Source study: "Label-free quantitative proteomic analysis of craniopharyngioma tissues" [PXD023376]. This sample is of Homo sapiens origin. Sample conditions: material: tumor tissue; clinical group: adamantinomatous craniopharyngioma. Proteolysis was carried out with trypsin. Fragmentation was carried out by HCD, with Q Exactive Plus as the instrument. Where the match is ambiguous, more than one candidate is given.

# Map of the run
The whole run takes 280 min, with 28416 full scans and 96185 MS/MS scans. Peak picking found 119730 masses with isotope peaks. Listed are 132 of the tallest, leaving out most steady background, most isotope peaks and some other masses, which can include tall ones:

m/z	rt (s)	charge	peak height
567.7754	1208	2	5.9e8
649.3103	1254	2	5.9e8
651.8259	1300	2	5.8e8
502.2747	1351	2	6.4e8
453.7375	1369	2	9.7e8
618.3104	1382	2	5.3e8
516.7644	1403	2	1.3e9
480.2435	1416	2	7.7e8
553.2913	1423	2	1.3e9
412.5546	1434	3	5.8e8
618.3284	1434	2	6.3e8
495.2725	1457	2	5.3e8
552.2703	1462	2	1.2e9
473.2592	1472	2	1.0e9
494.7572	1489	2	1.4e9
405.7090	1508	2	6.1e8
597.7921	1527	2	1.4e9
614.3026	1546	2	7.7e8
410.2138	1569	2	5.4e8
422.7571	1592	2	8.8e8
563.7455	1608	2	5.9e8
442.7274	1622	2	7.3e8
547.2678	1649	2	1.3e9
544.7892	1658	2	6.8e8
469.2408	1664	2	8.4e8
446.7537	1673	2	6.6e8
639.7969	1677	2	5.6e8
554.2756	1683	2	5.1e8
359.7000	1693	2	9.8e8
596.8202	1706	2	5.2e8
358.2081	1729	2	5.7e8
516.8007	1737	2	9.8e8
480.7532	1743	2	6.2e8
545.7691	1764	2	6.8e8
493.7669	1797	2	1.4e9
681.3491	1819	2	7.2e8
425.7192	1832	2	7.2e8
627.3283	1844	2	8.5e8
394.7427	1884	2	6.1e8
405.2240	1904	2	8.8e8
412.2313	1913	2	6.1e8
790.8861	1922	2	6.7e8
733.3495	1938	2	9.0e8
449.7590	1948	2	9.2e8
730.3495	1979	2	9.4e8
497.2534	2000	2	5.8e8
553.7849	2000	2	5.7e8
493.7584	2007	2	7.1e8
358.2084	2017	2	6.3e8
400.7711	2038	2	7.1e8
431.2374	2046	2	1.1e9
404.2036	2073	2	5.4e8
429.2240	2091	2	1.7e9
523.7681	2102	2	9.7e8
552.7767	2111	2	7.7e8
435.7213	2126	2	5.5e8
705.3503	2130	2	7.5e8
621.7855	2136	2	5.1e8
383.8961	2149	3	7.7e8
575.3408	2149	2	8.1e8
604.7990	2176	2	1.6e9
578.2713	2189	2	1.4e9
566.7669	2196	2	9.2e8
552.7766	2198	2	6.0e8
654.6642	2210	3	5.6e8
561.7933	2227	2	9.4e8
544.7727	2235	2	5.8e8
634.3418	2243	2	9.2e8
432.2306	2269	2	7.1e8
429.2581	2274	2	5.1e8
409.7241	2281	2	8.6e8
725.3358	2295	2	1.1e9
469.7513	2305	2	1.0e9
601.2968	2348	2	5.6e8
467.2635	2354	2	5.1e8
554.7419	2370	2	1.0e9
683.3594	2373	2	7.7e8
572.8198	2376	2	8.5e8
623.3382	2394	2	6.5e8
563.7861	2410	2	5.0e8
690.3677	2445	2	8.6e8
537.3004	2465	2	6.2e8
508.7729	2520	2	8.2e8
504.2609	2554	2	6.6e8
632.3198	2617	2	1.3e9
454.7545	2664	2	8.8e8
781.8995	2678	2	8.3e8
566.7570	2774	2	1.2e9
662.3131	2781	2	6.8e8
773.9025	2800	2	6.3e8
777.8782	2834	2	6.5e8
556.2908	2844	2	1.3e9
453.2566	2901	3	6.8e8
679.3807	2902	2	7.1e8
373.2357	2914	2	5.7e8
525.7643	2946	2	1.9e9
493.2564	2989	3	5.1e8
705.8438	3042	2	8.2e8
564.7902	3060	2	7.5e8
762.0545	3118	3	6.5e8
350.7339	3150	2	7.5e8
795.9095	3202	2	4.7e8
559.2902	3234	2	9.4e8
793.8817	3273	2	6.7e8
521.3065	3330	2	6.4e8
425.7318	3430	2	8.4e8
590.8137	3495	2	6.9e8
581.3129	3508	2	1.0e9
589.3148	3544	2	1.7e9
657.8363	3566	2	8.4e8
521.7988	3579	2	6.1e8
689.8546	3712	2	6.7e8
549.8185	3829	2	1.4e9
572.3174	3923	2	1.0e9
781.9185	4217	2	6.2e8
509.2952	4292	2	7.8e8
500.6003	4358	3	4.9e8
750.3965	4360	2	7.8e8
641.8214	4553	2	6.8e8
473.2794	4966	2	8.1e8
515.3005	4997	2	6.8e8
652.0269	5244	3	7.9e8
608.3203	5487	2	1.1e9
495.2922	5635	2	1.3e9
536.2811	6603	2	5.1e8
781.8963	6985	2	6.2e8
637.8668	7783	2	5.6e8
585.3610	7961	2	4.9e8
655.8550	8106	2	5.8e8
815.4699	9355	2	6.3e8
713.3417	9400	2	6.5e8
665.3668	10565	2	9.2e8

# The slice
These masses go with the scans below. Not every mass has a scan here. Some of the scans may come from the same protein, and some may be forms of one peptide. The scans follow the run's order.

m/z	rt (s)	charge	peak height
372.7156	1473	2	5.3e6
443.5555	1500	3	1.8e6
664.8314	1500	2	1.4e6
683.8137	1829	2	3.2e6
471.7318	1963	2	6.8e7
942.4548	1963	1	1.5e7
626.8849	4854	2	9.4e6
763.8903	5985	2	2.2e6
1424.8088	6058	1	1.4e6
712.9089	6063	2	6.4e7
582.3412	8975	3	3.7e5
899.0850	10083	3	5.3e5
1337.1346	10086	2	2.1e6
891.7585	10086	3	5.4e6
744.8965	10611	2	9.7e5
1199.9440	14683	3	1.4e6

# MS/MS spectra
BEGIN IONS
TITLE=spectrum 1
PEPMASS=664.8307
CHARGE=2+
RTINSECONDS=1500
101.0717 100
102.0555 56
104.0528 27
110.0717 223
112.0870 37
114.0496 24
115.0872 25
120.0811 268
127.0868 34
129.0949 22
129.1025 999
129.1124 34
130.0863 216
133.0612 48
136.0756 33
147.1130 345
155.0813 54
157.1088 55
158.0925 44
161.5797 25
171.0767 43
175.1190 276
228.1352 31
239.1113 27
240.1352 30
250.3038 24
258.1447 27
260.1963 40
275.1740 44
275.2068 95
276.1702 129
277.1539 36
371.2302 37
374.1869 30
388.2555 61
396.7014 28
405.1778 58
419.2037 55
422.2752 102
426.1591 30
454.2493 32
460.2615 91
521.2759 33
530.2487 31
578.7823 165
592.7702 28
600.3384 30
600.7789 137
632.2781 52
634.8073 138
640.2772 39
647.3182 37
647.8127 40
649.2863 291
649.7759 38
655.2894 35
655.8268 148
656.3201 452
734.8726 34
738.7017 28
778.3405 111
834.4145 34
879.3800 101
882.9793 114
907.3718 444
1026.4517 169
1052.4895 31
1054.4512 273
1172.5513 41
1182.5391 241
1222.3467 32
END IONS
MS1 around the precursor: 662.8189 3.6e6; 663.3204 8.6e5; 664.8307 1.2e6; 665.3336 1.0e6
Proposed sequence: RFDTEEEFKK 0.99
From: Arginine--tRNA ligase, cytoplasmic (RARS1, P54136)
Annotated peaks:
mz,ion
102.0555,imm E
112.0870,imm R-NH3
120.0811,imm F
129.1025,y(1)-H2O
129.1124,a(1)
130.0863,y(1)-NH3
147.1130,y(1)
275.2068,y(2)
276.1702,int. FK
419.2037,b(3)
422.2752,y(3)
632.2781,b(5)-NH3
649.2863,b(5)
655.8268,precursor-H2O++
656.3201,precursor-NH3++
778.3405,b(6)
879.3800,a(7)
907.3718,b(7)
1026.4517,a(8)
1054.4512,b(8)
1172.5513,y(9)
1182.5391,b(9)

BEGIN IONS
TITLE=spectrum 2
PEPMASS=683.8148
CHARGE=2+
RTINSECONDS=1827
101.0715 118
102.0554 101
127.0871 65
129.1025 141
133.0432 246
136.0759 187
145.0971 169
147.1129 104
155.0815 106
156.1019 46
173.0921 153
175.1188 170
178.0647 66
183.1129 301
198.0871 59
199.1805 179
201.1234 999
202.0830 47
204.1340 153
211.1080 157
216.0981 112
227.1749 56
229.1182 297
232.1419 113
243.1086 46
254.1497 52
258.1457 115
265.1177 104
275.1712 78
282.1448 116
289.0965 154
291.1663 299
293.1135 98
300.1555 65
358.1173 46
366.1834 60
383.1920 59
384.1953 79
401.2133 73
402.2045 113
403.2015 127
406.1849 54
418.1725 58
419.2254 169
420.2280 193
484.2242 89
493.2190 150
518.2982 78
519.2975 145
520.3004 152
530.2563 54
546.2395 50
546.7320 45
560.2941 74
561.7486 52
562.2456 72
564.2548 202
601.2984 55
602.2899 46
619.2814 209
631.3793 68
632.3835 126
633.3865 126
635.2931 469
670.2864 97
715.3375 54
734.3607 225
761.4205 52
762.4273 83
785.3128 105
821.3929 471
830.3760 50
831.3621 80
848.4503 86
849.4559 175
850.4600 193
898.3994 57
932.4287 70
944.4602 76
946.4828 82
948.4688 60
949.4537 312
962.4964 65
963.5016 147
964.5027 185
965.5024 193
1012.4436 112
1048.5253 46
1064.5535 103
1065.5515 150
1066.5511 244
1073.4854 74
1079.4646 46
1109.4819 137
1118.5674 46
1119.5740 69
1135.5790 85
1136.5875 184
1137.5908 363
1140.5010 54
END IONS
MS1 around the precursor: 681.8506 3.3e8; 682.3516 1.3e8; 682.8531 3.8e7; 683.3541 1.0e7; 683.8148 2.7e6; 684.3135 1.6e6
Proposed sequence: SGLC[Carbamidomethyl]QSVAASC[Carbamidomethyl]AR 0.99
From: Microfibrillar-associated protein 2 (MFAP2, P55001)
Annotated peaks:
mz,ion
101.0715,imm Q
133.0432,imm C(cam)
175.1188,y(1)
258.1457,b(3)
406.1849,y(3)
418.1725,b(4)
493.2190,y(4)
546.2395,b(5)
546.7320,y(10)-NH3++
564.2548,y(5)
635.2931,y(6)
734.3607,y(7)
821.3929,y(8)
932.4287,y(9)-NH3
949.4537,y(9)
1109.4819,y(10)

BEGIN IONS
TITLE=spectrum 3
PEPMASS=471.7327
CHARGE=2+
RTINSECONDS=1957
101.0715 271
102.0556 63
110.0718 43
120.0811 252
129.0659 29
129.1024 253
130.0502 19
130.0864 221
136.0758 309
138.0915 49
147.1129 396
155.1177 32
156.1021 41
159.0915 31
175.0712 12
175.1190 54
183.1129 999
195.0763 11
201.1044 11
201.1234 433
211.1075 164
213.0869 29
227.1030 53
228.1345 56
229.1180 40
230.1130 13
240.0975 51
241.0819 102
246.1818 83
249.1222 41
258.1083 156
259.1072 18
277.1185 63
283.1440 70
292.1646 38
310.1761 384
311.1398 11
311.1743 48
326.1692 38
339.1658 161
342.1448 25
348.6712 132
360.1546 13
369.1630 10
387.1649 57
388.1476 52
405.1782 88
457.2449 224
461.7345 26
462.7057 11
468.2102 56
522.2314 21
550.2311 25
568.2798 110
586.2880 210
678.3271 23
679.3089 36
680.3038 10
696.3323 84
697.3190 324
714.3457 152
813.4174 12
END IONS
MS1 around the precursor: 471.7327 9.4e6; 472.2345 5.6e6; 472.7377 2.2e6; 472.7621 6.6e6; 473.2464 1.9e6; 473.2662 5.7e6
Proposed sequence: EVQEFYK 0.99
From: CD9 antigen (CD9, P21926)
Annotated peaks:
mz,ion
101.0715,imm Q
102.0556,a(1)
120.0811,imm F
129.1024,y(1)-H2O
130.0864,y(1)-NH3
136.0758,imm Y
147.1129,y(1)
201.1234,a(2)
211.1075,b(2)-H2O
228.1345,int. VQ
229.1180,b(2)
230.1130,int. QE-CO
240.0975,int. QE-H2O
249.1222,int. EF-CO
258.1083,int. QE
259.1072,int. EF-H2O
277.1185,int. EF
283.1440,int. FY-CO
292.1646,y(2)-H2O
310.1761,y(2)
311.1398,int. FY
339.1658,b(3)-H2O
348.6712,y(5)-H2O++
387.1649,int. QEF-H2O
405.1782,int. QEF
457.2449,y(3)
468.2102,b(4)-H2O
568.2798,y(4)-H2O
586.2880,y(4)
696.3323,y(5)-H2O
697.3190,y(5)-NH3
714.3457,y(5)
813.4174,y(6)

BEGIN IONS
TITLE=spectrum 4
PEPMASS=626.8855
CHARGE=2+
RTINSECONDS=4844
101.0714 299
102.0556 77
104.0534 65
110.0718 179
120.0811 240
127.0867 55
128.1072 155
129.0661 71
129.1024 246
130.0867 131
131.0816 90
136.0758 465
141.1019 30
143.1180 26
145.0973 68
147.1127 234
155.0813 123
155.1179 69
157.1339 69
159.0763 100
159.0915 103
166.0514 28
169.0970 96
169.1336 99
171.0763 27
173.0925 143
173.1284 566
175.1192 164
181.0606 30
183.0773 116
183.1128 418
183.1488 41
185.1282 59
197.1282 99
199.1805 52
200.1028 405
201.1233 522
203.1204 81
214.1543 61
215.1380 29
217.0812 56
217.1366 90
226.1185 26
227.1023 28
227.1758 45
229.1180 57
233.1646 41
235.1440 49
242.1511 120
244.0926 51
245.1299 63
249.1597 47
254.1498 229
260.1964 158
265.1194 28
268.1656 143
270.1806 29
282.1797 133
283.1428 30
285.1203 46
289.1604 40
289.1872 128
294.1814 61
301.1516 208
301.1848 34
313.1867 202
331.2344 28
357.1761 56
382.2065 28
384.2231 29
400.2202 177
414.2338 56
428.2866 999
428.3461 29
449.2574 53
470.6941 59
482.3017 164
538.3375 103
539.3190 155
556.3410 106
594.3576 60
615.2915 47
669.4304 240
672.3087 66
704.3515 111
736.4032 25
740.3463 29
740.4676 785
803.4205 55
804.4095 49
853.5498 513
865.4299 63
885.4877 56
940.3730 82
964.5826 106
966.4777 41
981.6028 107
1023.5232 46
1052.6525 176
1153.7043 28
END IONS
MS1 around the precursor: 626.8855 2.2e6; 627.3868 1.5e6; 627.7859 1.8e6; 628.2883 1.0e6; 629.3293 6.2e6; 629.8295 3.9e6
Proposed sequence: VTAQIALQPALK 0.99
From: Superoxide dismutase [Mn], mitochondrial (SOD2, P04179)
Annotated peaks:
mz,ion
101.0714,imm Q
129.1024,y(1)-H2O
130.0867,y(1)-NH3
141.1019,int. PA-CO
145.0973,int. TA-CO
147.1127,y(1)
155.0813,int. TA-H2O
157.1339,int. IA-CO
169.0970,int. PA
173.0925,int. TA
173.1284,a(2)
183.1128,b(2)-H2O
185.1282,int. IA
200.1028,int. AQ
201.1233,b(2)
214.1543,int. QI-CO
226.1185,int. QP
242.1511,int. QI
254.1498,b(3)-H2O
260.1964,y(2)
282.1797,int. PAL
301.1516,int. TAQ
313.1867,int. AQI
331.2344,y(3)
382.2065,b(4)-H2O
384.2231,int. AQIA
400.2202,b(4)
414.2338,int. TAQI
428.2866,y(4)
539.3190,y(5)-NH3
556.3410,y(5)
669.4304,y(6)
740.4676,y(7)
853.5498,y(8)
964.5826,y(9)-NH3
981.6028,y(9)
1052.6525,y(10)
1153.7043,y(11)

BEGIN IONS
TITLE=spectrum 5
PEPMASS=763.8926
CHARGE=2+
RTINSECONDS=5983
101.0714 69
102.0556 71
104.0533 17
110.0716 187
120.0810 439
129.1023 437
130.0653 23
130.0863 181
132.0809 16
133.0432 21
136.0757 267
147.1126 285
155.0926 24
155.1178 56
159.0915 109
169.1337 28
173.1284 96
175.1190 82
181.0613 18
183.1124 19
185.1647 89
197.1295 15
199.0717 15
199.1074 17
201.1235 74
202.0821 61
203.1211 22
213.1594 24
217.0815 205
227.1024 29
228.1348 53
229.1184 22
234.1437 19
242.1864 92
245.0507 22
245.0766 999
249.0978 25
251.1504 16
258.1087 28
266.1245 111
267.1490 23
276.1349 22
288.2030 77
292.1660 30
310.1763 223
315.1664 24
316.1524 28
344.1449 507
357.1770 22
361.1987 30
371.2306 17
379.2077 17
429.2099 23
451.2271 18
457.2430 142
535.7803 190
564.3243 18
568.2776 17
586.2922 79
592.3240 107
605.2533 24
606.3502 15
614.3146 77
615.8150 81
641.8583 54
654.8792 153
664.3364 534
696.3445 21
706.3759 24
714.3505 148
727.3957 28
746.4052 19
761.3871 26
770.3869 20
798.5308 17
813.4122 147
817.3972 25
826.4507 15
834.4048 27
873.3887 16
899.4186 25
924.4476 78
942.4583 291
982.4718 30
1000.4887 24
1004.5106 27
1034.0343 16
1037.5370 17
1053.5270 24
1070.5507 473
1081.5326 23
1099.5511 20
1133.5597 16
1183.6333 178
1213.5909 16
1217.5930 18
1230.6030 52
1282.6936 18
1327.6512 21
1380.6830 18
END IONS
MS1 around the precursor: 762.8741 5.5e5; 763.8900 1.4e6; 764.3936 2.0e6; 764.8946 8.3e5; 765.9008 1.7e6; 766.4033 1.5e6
Compared with scan 3, this peptide measures about 584.32 Da heavier. Shared peaks include scan 3's y(1), y(2), y(3), y(4), y(5) and y(6).
Proposed sequence: DEVIKEVQEFYK 0.99
From: CD9 antigen (CD9, P21926)
Annotated peaks:
mz,ion
101.0714,imm Q
102.0556,imm E
120.0810,imm F
129.1023,y(1)-H2O
130.0863,y(1)-NH3
136.0757,imm Y
147.1126,y(1)
185.1647,int. VI-CO
201.1235,int. EV-CO
213.1594,int. VI
217.0815,a(2)
228.1348,int. VQ
229.1184,int. EV
242.1864,int. IK
245.0766,b(2)
258.1087,int. QE
292.1660,y(2)-H2O
310.1763,y(2)
316.1524,a(3)
344.1449,b(3)
357.1770,int. EVQ
371.2306,int. IKE
457.2430,y(3)
535.7803,b(9)++
568.2776,y(4)-H2O
586.2922,y(4)
592.3240,y(9)++
641.8583,y(10)++
696.3445,b(6)-H2O
706.3759,y(11)++
714.3505,y(5)
813.4122,y(6)
924.4476,y(7)-H2O
942.4583,y(7)
1053.5270,b(9)-NH3
1070.5507,b(9)
1183.6333,y(9)
1217.5930,b(10)
1282.6936,y(10)
1380.6830,b(11)

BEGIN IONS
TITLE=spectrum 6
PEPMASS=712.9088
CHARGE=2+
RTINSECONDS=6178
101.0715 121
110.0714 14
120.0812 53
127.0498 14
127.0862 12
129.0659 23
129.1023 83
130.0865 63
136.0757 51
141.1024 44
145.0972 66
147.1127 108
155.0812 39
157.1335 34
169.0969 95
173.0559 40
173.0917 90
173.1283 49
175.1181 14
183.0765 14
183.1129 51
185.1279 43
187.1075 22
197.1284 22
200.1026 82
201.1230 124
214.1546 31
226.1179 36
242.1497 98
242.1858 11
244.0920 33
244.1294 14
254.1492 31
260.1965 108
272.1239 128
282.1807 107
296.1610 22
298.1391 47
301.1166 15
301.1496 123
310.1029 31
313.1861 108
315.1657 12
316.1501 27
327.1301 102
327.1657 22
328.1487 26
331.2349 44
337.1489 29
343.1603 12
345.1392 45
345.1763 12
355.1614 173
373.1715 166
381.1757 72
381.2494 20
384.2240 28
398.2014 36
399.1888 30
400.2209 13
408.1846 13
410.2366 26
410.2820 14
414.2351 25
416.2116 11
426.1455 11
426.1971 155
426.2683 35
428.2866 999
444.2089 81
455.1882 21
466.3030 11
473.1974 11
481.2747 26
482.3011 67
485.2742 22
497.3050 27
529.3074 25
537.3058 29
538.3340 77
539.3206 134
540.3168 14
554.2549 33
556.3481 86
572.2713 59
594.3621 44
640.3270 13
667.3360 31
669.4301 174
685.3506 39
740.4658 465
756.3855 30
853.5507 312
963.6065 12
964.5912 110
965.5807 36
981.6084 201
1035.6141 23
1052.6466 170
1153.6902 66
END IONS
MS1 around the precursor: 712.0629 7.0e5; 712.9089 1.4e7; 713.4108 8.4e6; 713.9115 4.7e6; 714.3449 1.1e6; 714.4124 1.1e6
Against scan 4, this peptide measures about 172.05 Da heavier. Recurring here: that scan's y(4), y(5), y(6), y(7), y(8), y(9), y(10) and y(11). Moved by the same mass: that scan's b(2) to 373.1715 (b(4) here), b(4) to 572.2713 (b(6) here).
Proposed sequence: GDVTAQIALQPALK 0.99
From: Superoxide dismutase [Mn], mitochondrial (SOD2, P04179)
Annotated peaks:
mz,ion
101.0715,imm Q
129.1023,y(1)-H2O
130.0865,y(1)-NH3
141.1024,int. PA-CO
145.0972,int. TA-CO
147.1127,y(1)
155.0812,int. TA-H2O
157.1335,int. IA-CO
169.0969,int. PA
173.0559,b(2)
173.0917,int. TA
173.1283,int. VT-CO
183.1129,int. VT-H2O
185.1279,int. IA
200.1026,int. AQ
201.1230,int. VT
214.1546,int. QI-CO
226.1179,int. QP
242.1497,int. QI
242.1858,y(2)-H2O
244.1294,a(3)
260.1965,y(2)
272.1239,b(3)
282.1807,int. PAL
298.1391,int. DVT-H2O
301.1496,int. TAQ
313.1861,int. AQI
316.1501,int. DVT
331.2349,y(3)
345.1763,a(4)
355.1614,b(4)-H2O
373.1715,b(4)
384.2240,int. AQIA
400.2209,int. VTAQ
410.2366,int. ALQP
414.2351,int. TAQI
416.2116,a(5)
426.1971,b(5)-H2O
426.2683,int. QIAL
428.2866,y(4)
444.2089,b(5)
539.3206,y(5)-NH3
554.2549,b(6)-H2O
556.3481,y(5)
572.2713,b(6)
667.3360,b(7)-H2O
669.4301,y(6)
685.3506,b(7)
740.4658,y(7)
756.3855,b(8)
853.5507,y(8)
964.5912,y(9)-NH3
981.6084,y(9)
1035.6141,y(10)-NH3
1052.6466,y(10)
1153.6902,y(11)

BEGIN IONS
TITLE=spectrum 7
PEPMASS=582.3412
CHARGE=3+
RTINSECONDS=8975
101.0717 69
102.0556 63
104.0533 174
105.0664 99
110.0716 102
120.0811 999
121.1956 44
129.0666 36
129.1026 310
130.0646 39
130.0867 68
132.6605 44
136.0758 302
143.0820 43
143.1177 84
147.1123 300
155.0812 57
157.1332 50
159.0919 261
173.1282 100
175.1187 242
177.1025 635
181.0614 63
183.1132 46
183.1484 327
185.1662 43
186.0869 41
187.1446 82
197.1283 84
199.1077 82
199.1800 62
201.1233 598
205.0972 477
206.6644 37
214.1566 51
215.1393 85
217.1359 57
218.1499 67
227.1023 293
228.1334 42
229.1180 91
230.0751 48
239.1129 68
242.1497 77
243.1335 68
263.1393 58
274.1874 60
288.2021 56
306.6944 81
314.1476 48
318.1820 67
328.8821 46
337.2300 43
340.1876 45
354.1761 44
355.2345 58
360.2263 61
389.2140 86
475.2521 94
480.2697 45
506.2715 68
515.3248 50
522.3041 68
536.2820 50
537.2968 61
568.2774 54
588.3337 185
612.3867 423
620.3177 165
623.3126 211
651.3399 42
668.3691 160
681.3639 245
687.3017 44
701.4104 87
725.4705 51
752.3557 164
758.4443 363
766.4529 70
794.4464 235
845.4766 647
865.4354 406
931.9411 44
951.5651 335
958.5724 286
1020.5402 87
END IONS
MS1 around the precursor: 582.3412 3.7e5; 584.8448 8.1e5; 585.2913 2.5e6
Proposed sequence: RPDQALLPELPGLGLR 0.99
From: Agouti-related protein (AGRP, O00253)
Annotated peaks:
mz,ion
101.0717,imm Q
102.0556,imm E
175.1187,y(1)
288.2021,y(2)
306.6944,y(6)++
389.2140,b(7)-NH3++
515.3248,y(5)
568.2774,b(5)
612.3867,y(6)
681.3639,b(6)
725.4705,y(7)
766.4529,a(7)
794.4464,b(7)
951.5651,y(9)
1020.5402,b(9)

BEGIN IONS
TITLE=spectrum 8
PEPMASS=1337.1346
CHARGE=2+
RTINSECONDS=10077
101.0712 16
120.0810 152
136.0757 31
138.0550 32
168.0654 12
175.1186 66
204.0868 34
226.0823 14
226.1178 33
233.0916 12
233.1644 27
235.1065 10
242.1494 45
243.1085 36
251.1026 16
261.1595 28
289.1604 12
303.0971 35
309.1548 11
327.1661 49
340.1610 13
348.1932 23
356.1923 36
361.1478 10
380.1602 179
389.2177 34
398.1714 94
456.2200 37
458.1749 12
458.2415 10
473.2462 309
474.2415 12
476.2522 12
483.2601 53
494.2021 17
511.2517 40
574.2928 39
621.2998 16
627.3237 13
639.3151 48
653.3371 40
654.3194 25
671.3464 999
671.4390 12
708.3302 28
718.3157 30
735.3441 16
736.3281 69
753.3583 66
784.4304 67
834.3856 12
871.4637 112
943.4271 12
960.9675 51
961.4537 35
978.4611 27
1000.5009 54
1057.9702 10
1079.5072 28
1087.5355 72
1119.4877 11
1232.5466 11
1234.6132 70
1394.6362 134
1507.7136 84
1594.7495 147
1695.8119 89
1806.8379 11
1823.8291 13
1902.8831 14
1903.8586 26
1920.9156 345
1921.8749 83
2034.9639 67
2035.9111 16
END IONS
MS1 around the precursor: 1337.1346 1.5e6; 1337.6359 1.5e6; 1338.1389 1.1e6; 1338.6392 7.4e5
Proposed sequence: YSFLQNPQTSLC[Carbamidomethyl]FSESIPTPSNR 0.99
From: Somatotropin (GH1, P01241) (or a close relative)
Annotated peaks:
mz,ion
101.0712,imm Q
120.0810,imm F
136.0757,imm Y
175.1186,y(1)
226.1178,int. PQ
233.0916,b(2)-H2O
233.1644,int. FL-CO
235.1065,int. SF
242.1494,int. LQ
243.1085,int. QN
251.1026,b(2)
261.1595,int. FL
289.1604,y(2)
309.1548,int. PQT-H2O
327.1661,int. PQT
340.1610,int. QNP
348.1932,int. SFL
356.1923,int. LQN
380.1602,b(3)-H2O
389.2177,int. FLQ
398.1714,b(3)
456.2200,y(4)-NH3
473.2462,y(4)
476.2522,int. SFLQ
483.2601,a(4)
511.2517,b(4)
574.2928,y(5)
621.2998,b(5)-H2O
639.3151,b(5)
653.3371,y(6)-H2O
654.3194,y(6)-NH3
671.3464,y(6)
735.3441,b(6)-H2O
736.3281,b(6)-NH3
753.3583,b(6)
784.4304,y(7)
871.4637,y(8)
960.9675,y(17)++
961.4537,b(8)-NH3
978.4611,b(8)
1000.5009,y(9)
1079.5072,b(9)
1087.5355,y(10)
1234.6132,y(11)
1394.6362,y(12)
1507.7136,y(13)
1594.7495,y(14)
1695.8119,y(15)
1806.8379,y(16)-NH3
1823.8291,y(16)
1902.8831,y(17)-H2O
1903.8586,y(17)-NH3
1920.9156,y(17)
2034.9639,y(18)

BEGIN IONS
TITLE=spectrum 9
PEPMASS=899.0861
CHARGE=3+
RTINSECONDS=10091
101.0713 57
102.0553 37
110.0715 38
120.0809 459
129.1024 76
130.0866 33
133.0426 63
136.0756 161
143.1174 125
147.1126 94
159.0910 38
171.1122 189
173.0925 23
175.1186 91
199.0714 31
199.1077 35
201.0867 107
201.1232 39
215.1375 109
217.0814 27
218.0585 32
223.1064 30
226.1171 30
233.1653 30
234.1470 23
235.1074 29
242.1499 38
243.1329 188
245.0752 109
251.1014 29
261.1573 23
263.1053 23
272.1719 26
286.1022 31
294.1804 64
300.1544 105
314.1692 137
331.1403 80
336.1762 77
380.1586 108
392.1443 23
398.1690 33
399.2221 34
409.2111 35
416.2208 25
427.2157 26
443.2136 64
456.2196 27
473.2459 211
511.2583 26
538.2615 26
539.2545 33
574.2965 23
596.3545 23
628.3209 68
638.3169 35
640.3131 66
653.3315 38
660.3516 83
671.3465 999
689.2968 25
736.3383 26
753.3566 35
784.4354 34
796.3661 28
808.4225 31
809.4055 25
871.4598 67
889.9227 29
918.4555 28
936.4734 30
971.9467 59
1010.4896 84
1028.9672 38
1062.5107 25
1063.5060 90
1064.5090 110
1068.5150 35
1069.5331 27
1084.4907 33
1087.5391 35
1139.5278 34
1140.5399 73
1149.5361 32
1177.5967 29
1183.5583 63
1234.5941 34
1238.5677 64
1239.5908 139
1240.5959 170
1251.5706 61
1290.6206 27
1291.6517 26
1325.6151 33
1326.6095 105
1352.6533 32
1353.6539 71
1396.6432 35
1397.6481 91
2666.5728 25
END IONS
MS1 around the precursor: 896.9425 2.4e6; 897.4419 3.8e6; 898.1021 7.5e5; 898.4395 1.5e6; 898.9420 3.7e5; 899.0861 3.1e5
Proposed sequence: no reliable match

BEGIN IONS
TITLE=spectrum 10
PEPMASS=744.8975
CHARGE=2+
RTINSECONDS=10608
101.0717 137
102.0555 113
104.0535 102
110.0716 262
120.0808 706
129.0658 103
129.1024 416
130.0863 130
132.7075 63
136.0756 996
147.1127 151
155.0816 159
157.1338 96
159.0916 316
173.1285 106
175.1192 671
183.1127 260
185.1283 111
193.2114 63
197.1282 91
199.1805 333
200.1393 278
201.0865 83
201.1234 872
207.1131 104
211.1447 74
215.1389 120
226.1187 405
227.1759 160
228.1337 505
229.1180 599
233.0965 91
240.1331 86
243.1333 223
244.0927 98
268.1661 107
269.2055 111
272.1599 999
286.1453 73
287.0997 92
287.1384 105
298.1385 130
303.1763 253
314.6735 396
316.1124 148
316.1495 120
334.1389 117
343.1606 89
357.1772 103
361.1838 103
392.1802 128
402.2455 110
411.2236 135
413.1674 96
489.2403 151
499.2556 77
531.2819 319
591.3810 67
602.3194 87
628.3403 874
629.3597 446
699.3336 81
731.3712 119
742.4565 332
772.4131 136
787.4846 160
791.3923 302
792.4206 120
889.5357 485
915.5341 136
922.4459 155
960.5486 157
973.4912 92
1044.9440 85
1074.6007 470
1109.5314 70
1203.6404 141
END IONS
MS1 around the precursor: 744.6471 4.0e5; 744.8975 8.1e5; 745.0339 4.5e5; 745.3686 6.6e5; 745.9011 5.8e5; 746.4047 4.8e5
Proposed sequence: GDLENAFLNLVQR 0.99
From: Putative annexin A2-like protein (ANXA2P2, A6NMY6)
Annotated peaks:
mz,ion
101.0717,imm Q
102.0555,imm E
120.0808,imm F
175.1192,y(1)
286.1453,b(3)
303.1763,y(2)
402.2455,y(3)
602.3194,y(10)++
742.4565,y(6)
889.5357,y(7)
960.5486,y(8)
1074.6007,y(9)
1203.6404,y(10)

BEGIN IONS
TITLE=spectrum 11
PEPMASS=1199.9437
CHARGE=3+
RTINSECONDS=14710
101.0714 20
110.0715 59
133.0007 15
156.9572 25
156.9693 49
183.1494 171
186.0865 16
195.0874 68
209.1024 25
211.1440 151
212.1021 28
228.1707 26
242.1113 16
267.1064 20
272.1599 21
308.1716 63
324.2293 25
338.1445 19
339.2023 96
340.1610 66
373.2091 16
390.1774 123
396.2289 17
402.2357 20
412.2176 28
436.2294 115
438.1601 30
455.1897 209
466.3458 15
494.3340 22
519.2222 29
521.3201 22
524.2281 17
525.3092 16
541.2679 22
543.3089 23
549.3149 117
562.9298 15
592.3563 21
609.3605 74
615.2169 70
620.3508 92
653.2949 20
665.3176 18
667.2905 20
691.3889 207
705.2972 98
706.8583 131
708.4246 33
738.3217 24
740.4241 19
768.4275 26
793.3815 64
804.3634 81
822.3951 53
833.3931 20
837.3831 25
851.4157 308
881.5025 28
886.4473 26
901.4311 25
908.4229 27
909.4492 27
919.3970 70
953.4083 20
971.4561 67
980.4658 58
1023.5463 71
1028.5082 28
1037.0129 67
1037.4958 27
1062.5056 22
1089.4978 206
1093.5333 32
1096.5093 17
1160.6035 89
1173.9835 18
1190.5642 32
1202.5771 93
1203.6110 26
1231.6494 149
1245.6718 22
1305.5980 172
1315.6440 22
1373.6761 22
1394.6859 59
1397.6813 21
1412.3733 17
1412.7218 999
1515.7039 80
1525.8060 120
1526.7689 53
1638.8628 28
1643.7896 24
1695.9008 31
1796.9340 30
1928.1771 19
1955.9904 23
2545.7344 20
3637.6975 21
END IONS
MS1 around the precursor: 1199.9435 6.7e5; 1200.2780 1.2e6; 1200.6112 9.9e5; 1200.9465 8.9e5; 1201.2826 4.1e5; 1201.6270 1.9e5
Proposed sequence: GHLQIAAC[Carbamidomethyl]PNQDPLQGTTGLIPLLGIDVWEHAY 0.99
From: Superoxide dismutase [Mn], mitochondrial (SOD2, P04179)
Annotated peaks:
mz,ion
101.0714,imm Q
110.0715,imm H
183.1494,int. PL-CO
186.0865,int. QG
195.0874,b(2)
209.1024,int. HA
211.1440,int. PL
212.1021,int. PN
267.1064,int. EH
272.1599,int. TGL
308.1716,b(3)
324.2293,int. LIP
338.1445,int. EHA
339.2023,int. PLQ
340.1610,int. PNQ
373.2091,int. TTGL
390.1774,y(3)
436.2294,b(4)
455.1897,int. PNQD
494.3340,int. PLLGI
519.2222,y(4)
521.3201,a(5)
549.3149,b(5)
592.3563,a(6)
609.3605,int. PLLGID
620.3508,b(6)
653.2949,b(12)++
691.3889,b(7)
705.2972,y(5)
706.8583,y(12)++
804.3634,y(6)
822.3951,b(15)++
833.3931,b(8)-H2O
851.4157,b(8)
901.4311,b(17)++
919.3970,y(7)
971.4561,b(19)-H2O++
980.4658,b(19)++
1028.5082,b(20)-NH3++
1037.0129,b(20)++
1062.5056,b(10)
1089.4978,y(9)
1093.5333,b(21)++
1190.5642,b(11)
1202.5771,y(10)
1305.5980,b(12)
1315.6440,y(11)
1394.6859,y(12)-H2O
1412.7218,y(12)
1525.8060,y(13)
1638.8628,y(14)
1643.7896,b(15)
1695.9008,y(15)
1796.9340,y(16)

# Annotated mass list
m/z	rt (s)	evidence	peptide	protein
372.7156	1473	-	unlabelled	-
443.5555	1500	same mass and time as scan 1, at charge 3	RFDTEEEFKK	RARS1
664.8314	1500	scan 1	RFDTEEEFKK	RARS1
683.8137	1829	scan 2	SGLC[Carbamidomethyl]QSVAASC[Carbamidomethyl]AR	MFAP2
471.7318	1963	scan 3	EVQEFYK	CD9
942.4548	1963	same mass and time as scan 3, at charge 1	EVQEFYK	CD9
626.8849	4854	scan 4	VTAQIALQPALK	SOD2
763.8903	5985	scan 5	DEVIKEVQEFYK	CD9
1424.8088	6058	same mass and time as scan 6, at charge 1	GDVTAQIALQPALK	SOD2
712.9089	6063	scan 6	GDVTAQIALQPALK	SOD2
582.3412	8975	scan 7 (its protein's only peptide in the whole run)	RPDQALLPELPGLGLR	AGRP (rests on one peptide)
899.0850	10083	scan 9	unlabelled	-
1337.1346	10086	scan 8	YSFLQNPQTSLC[Carbamidomethyl]FSESIPTPSNR	GH1 (or a close relative)
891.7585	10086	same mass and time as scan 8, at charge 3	YSFLQNPQTSLC[Carbamidomethyl]FSESIPTPSNR	GH1 (or a close relative)
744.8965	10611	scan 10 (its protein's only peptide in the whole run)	GDLENAFLNLVQR	ANXA2P2 (rests on one peptide)
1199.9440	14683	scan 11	GHLQIAAC[Carbamidomethyl]PNQDPLQGTTGLIPLLGIDVWEHAY	SOD2

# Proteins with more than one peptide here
- Scans 3 and 5: 2 peptides of CD9 antigen (CD9, P21926). These scans cover residues 115-126 of its 228 residues.
- Scans 4, 6 and 11: 3 peptides of Superoxide dismutase [Mn], mitochondrial (SOD2, P04179). These scans cover residues 76-89 and 157-189 of its 222 residues.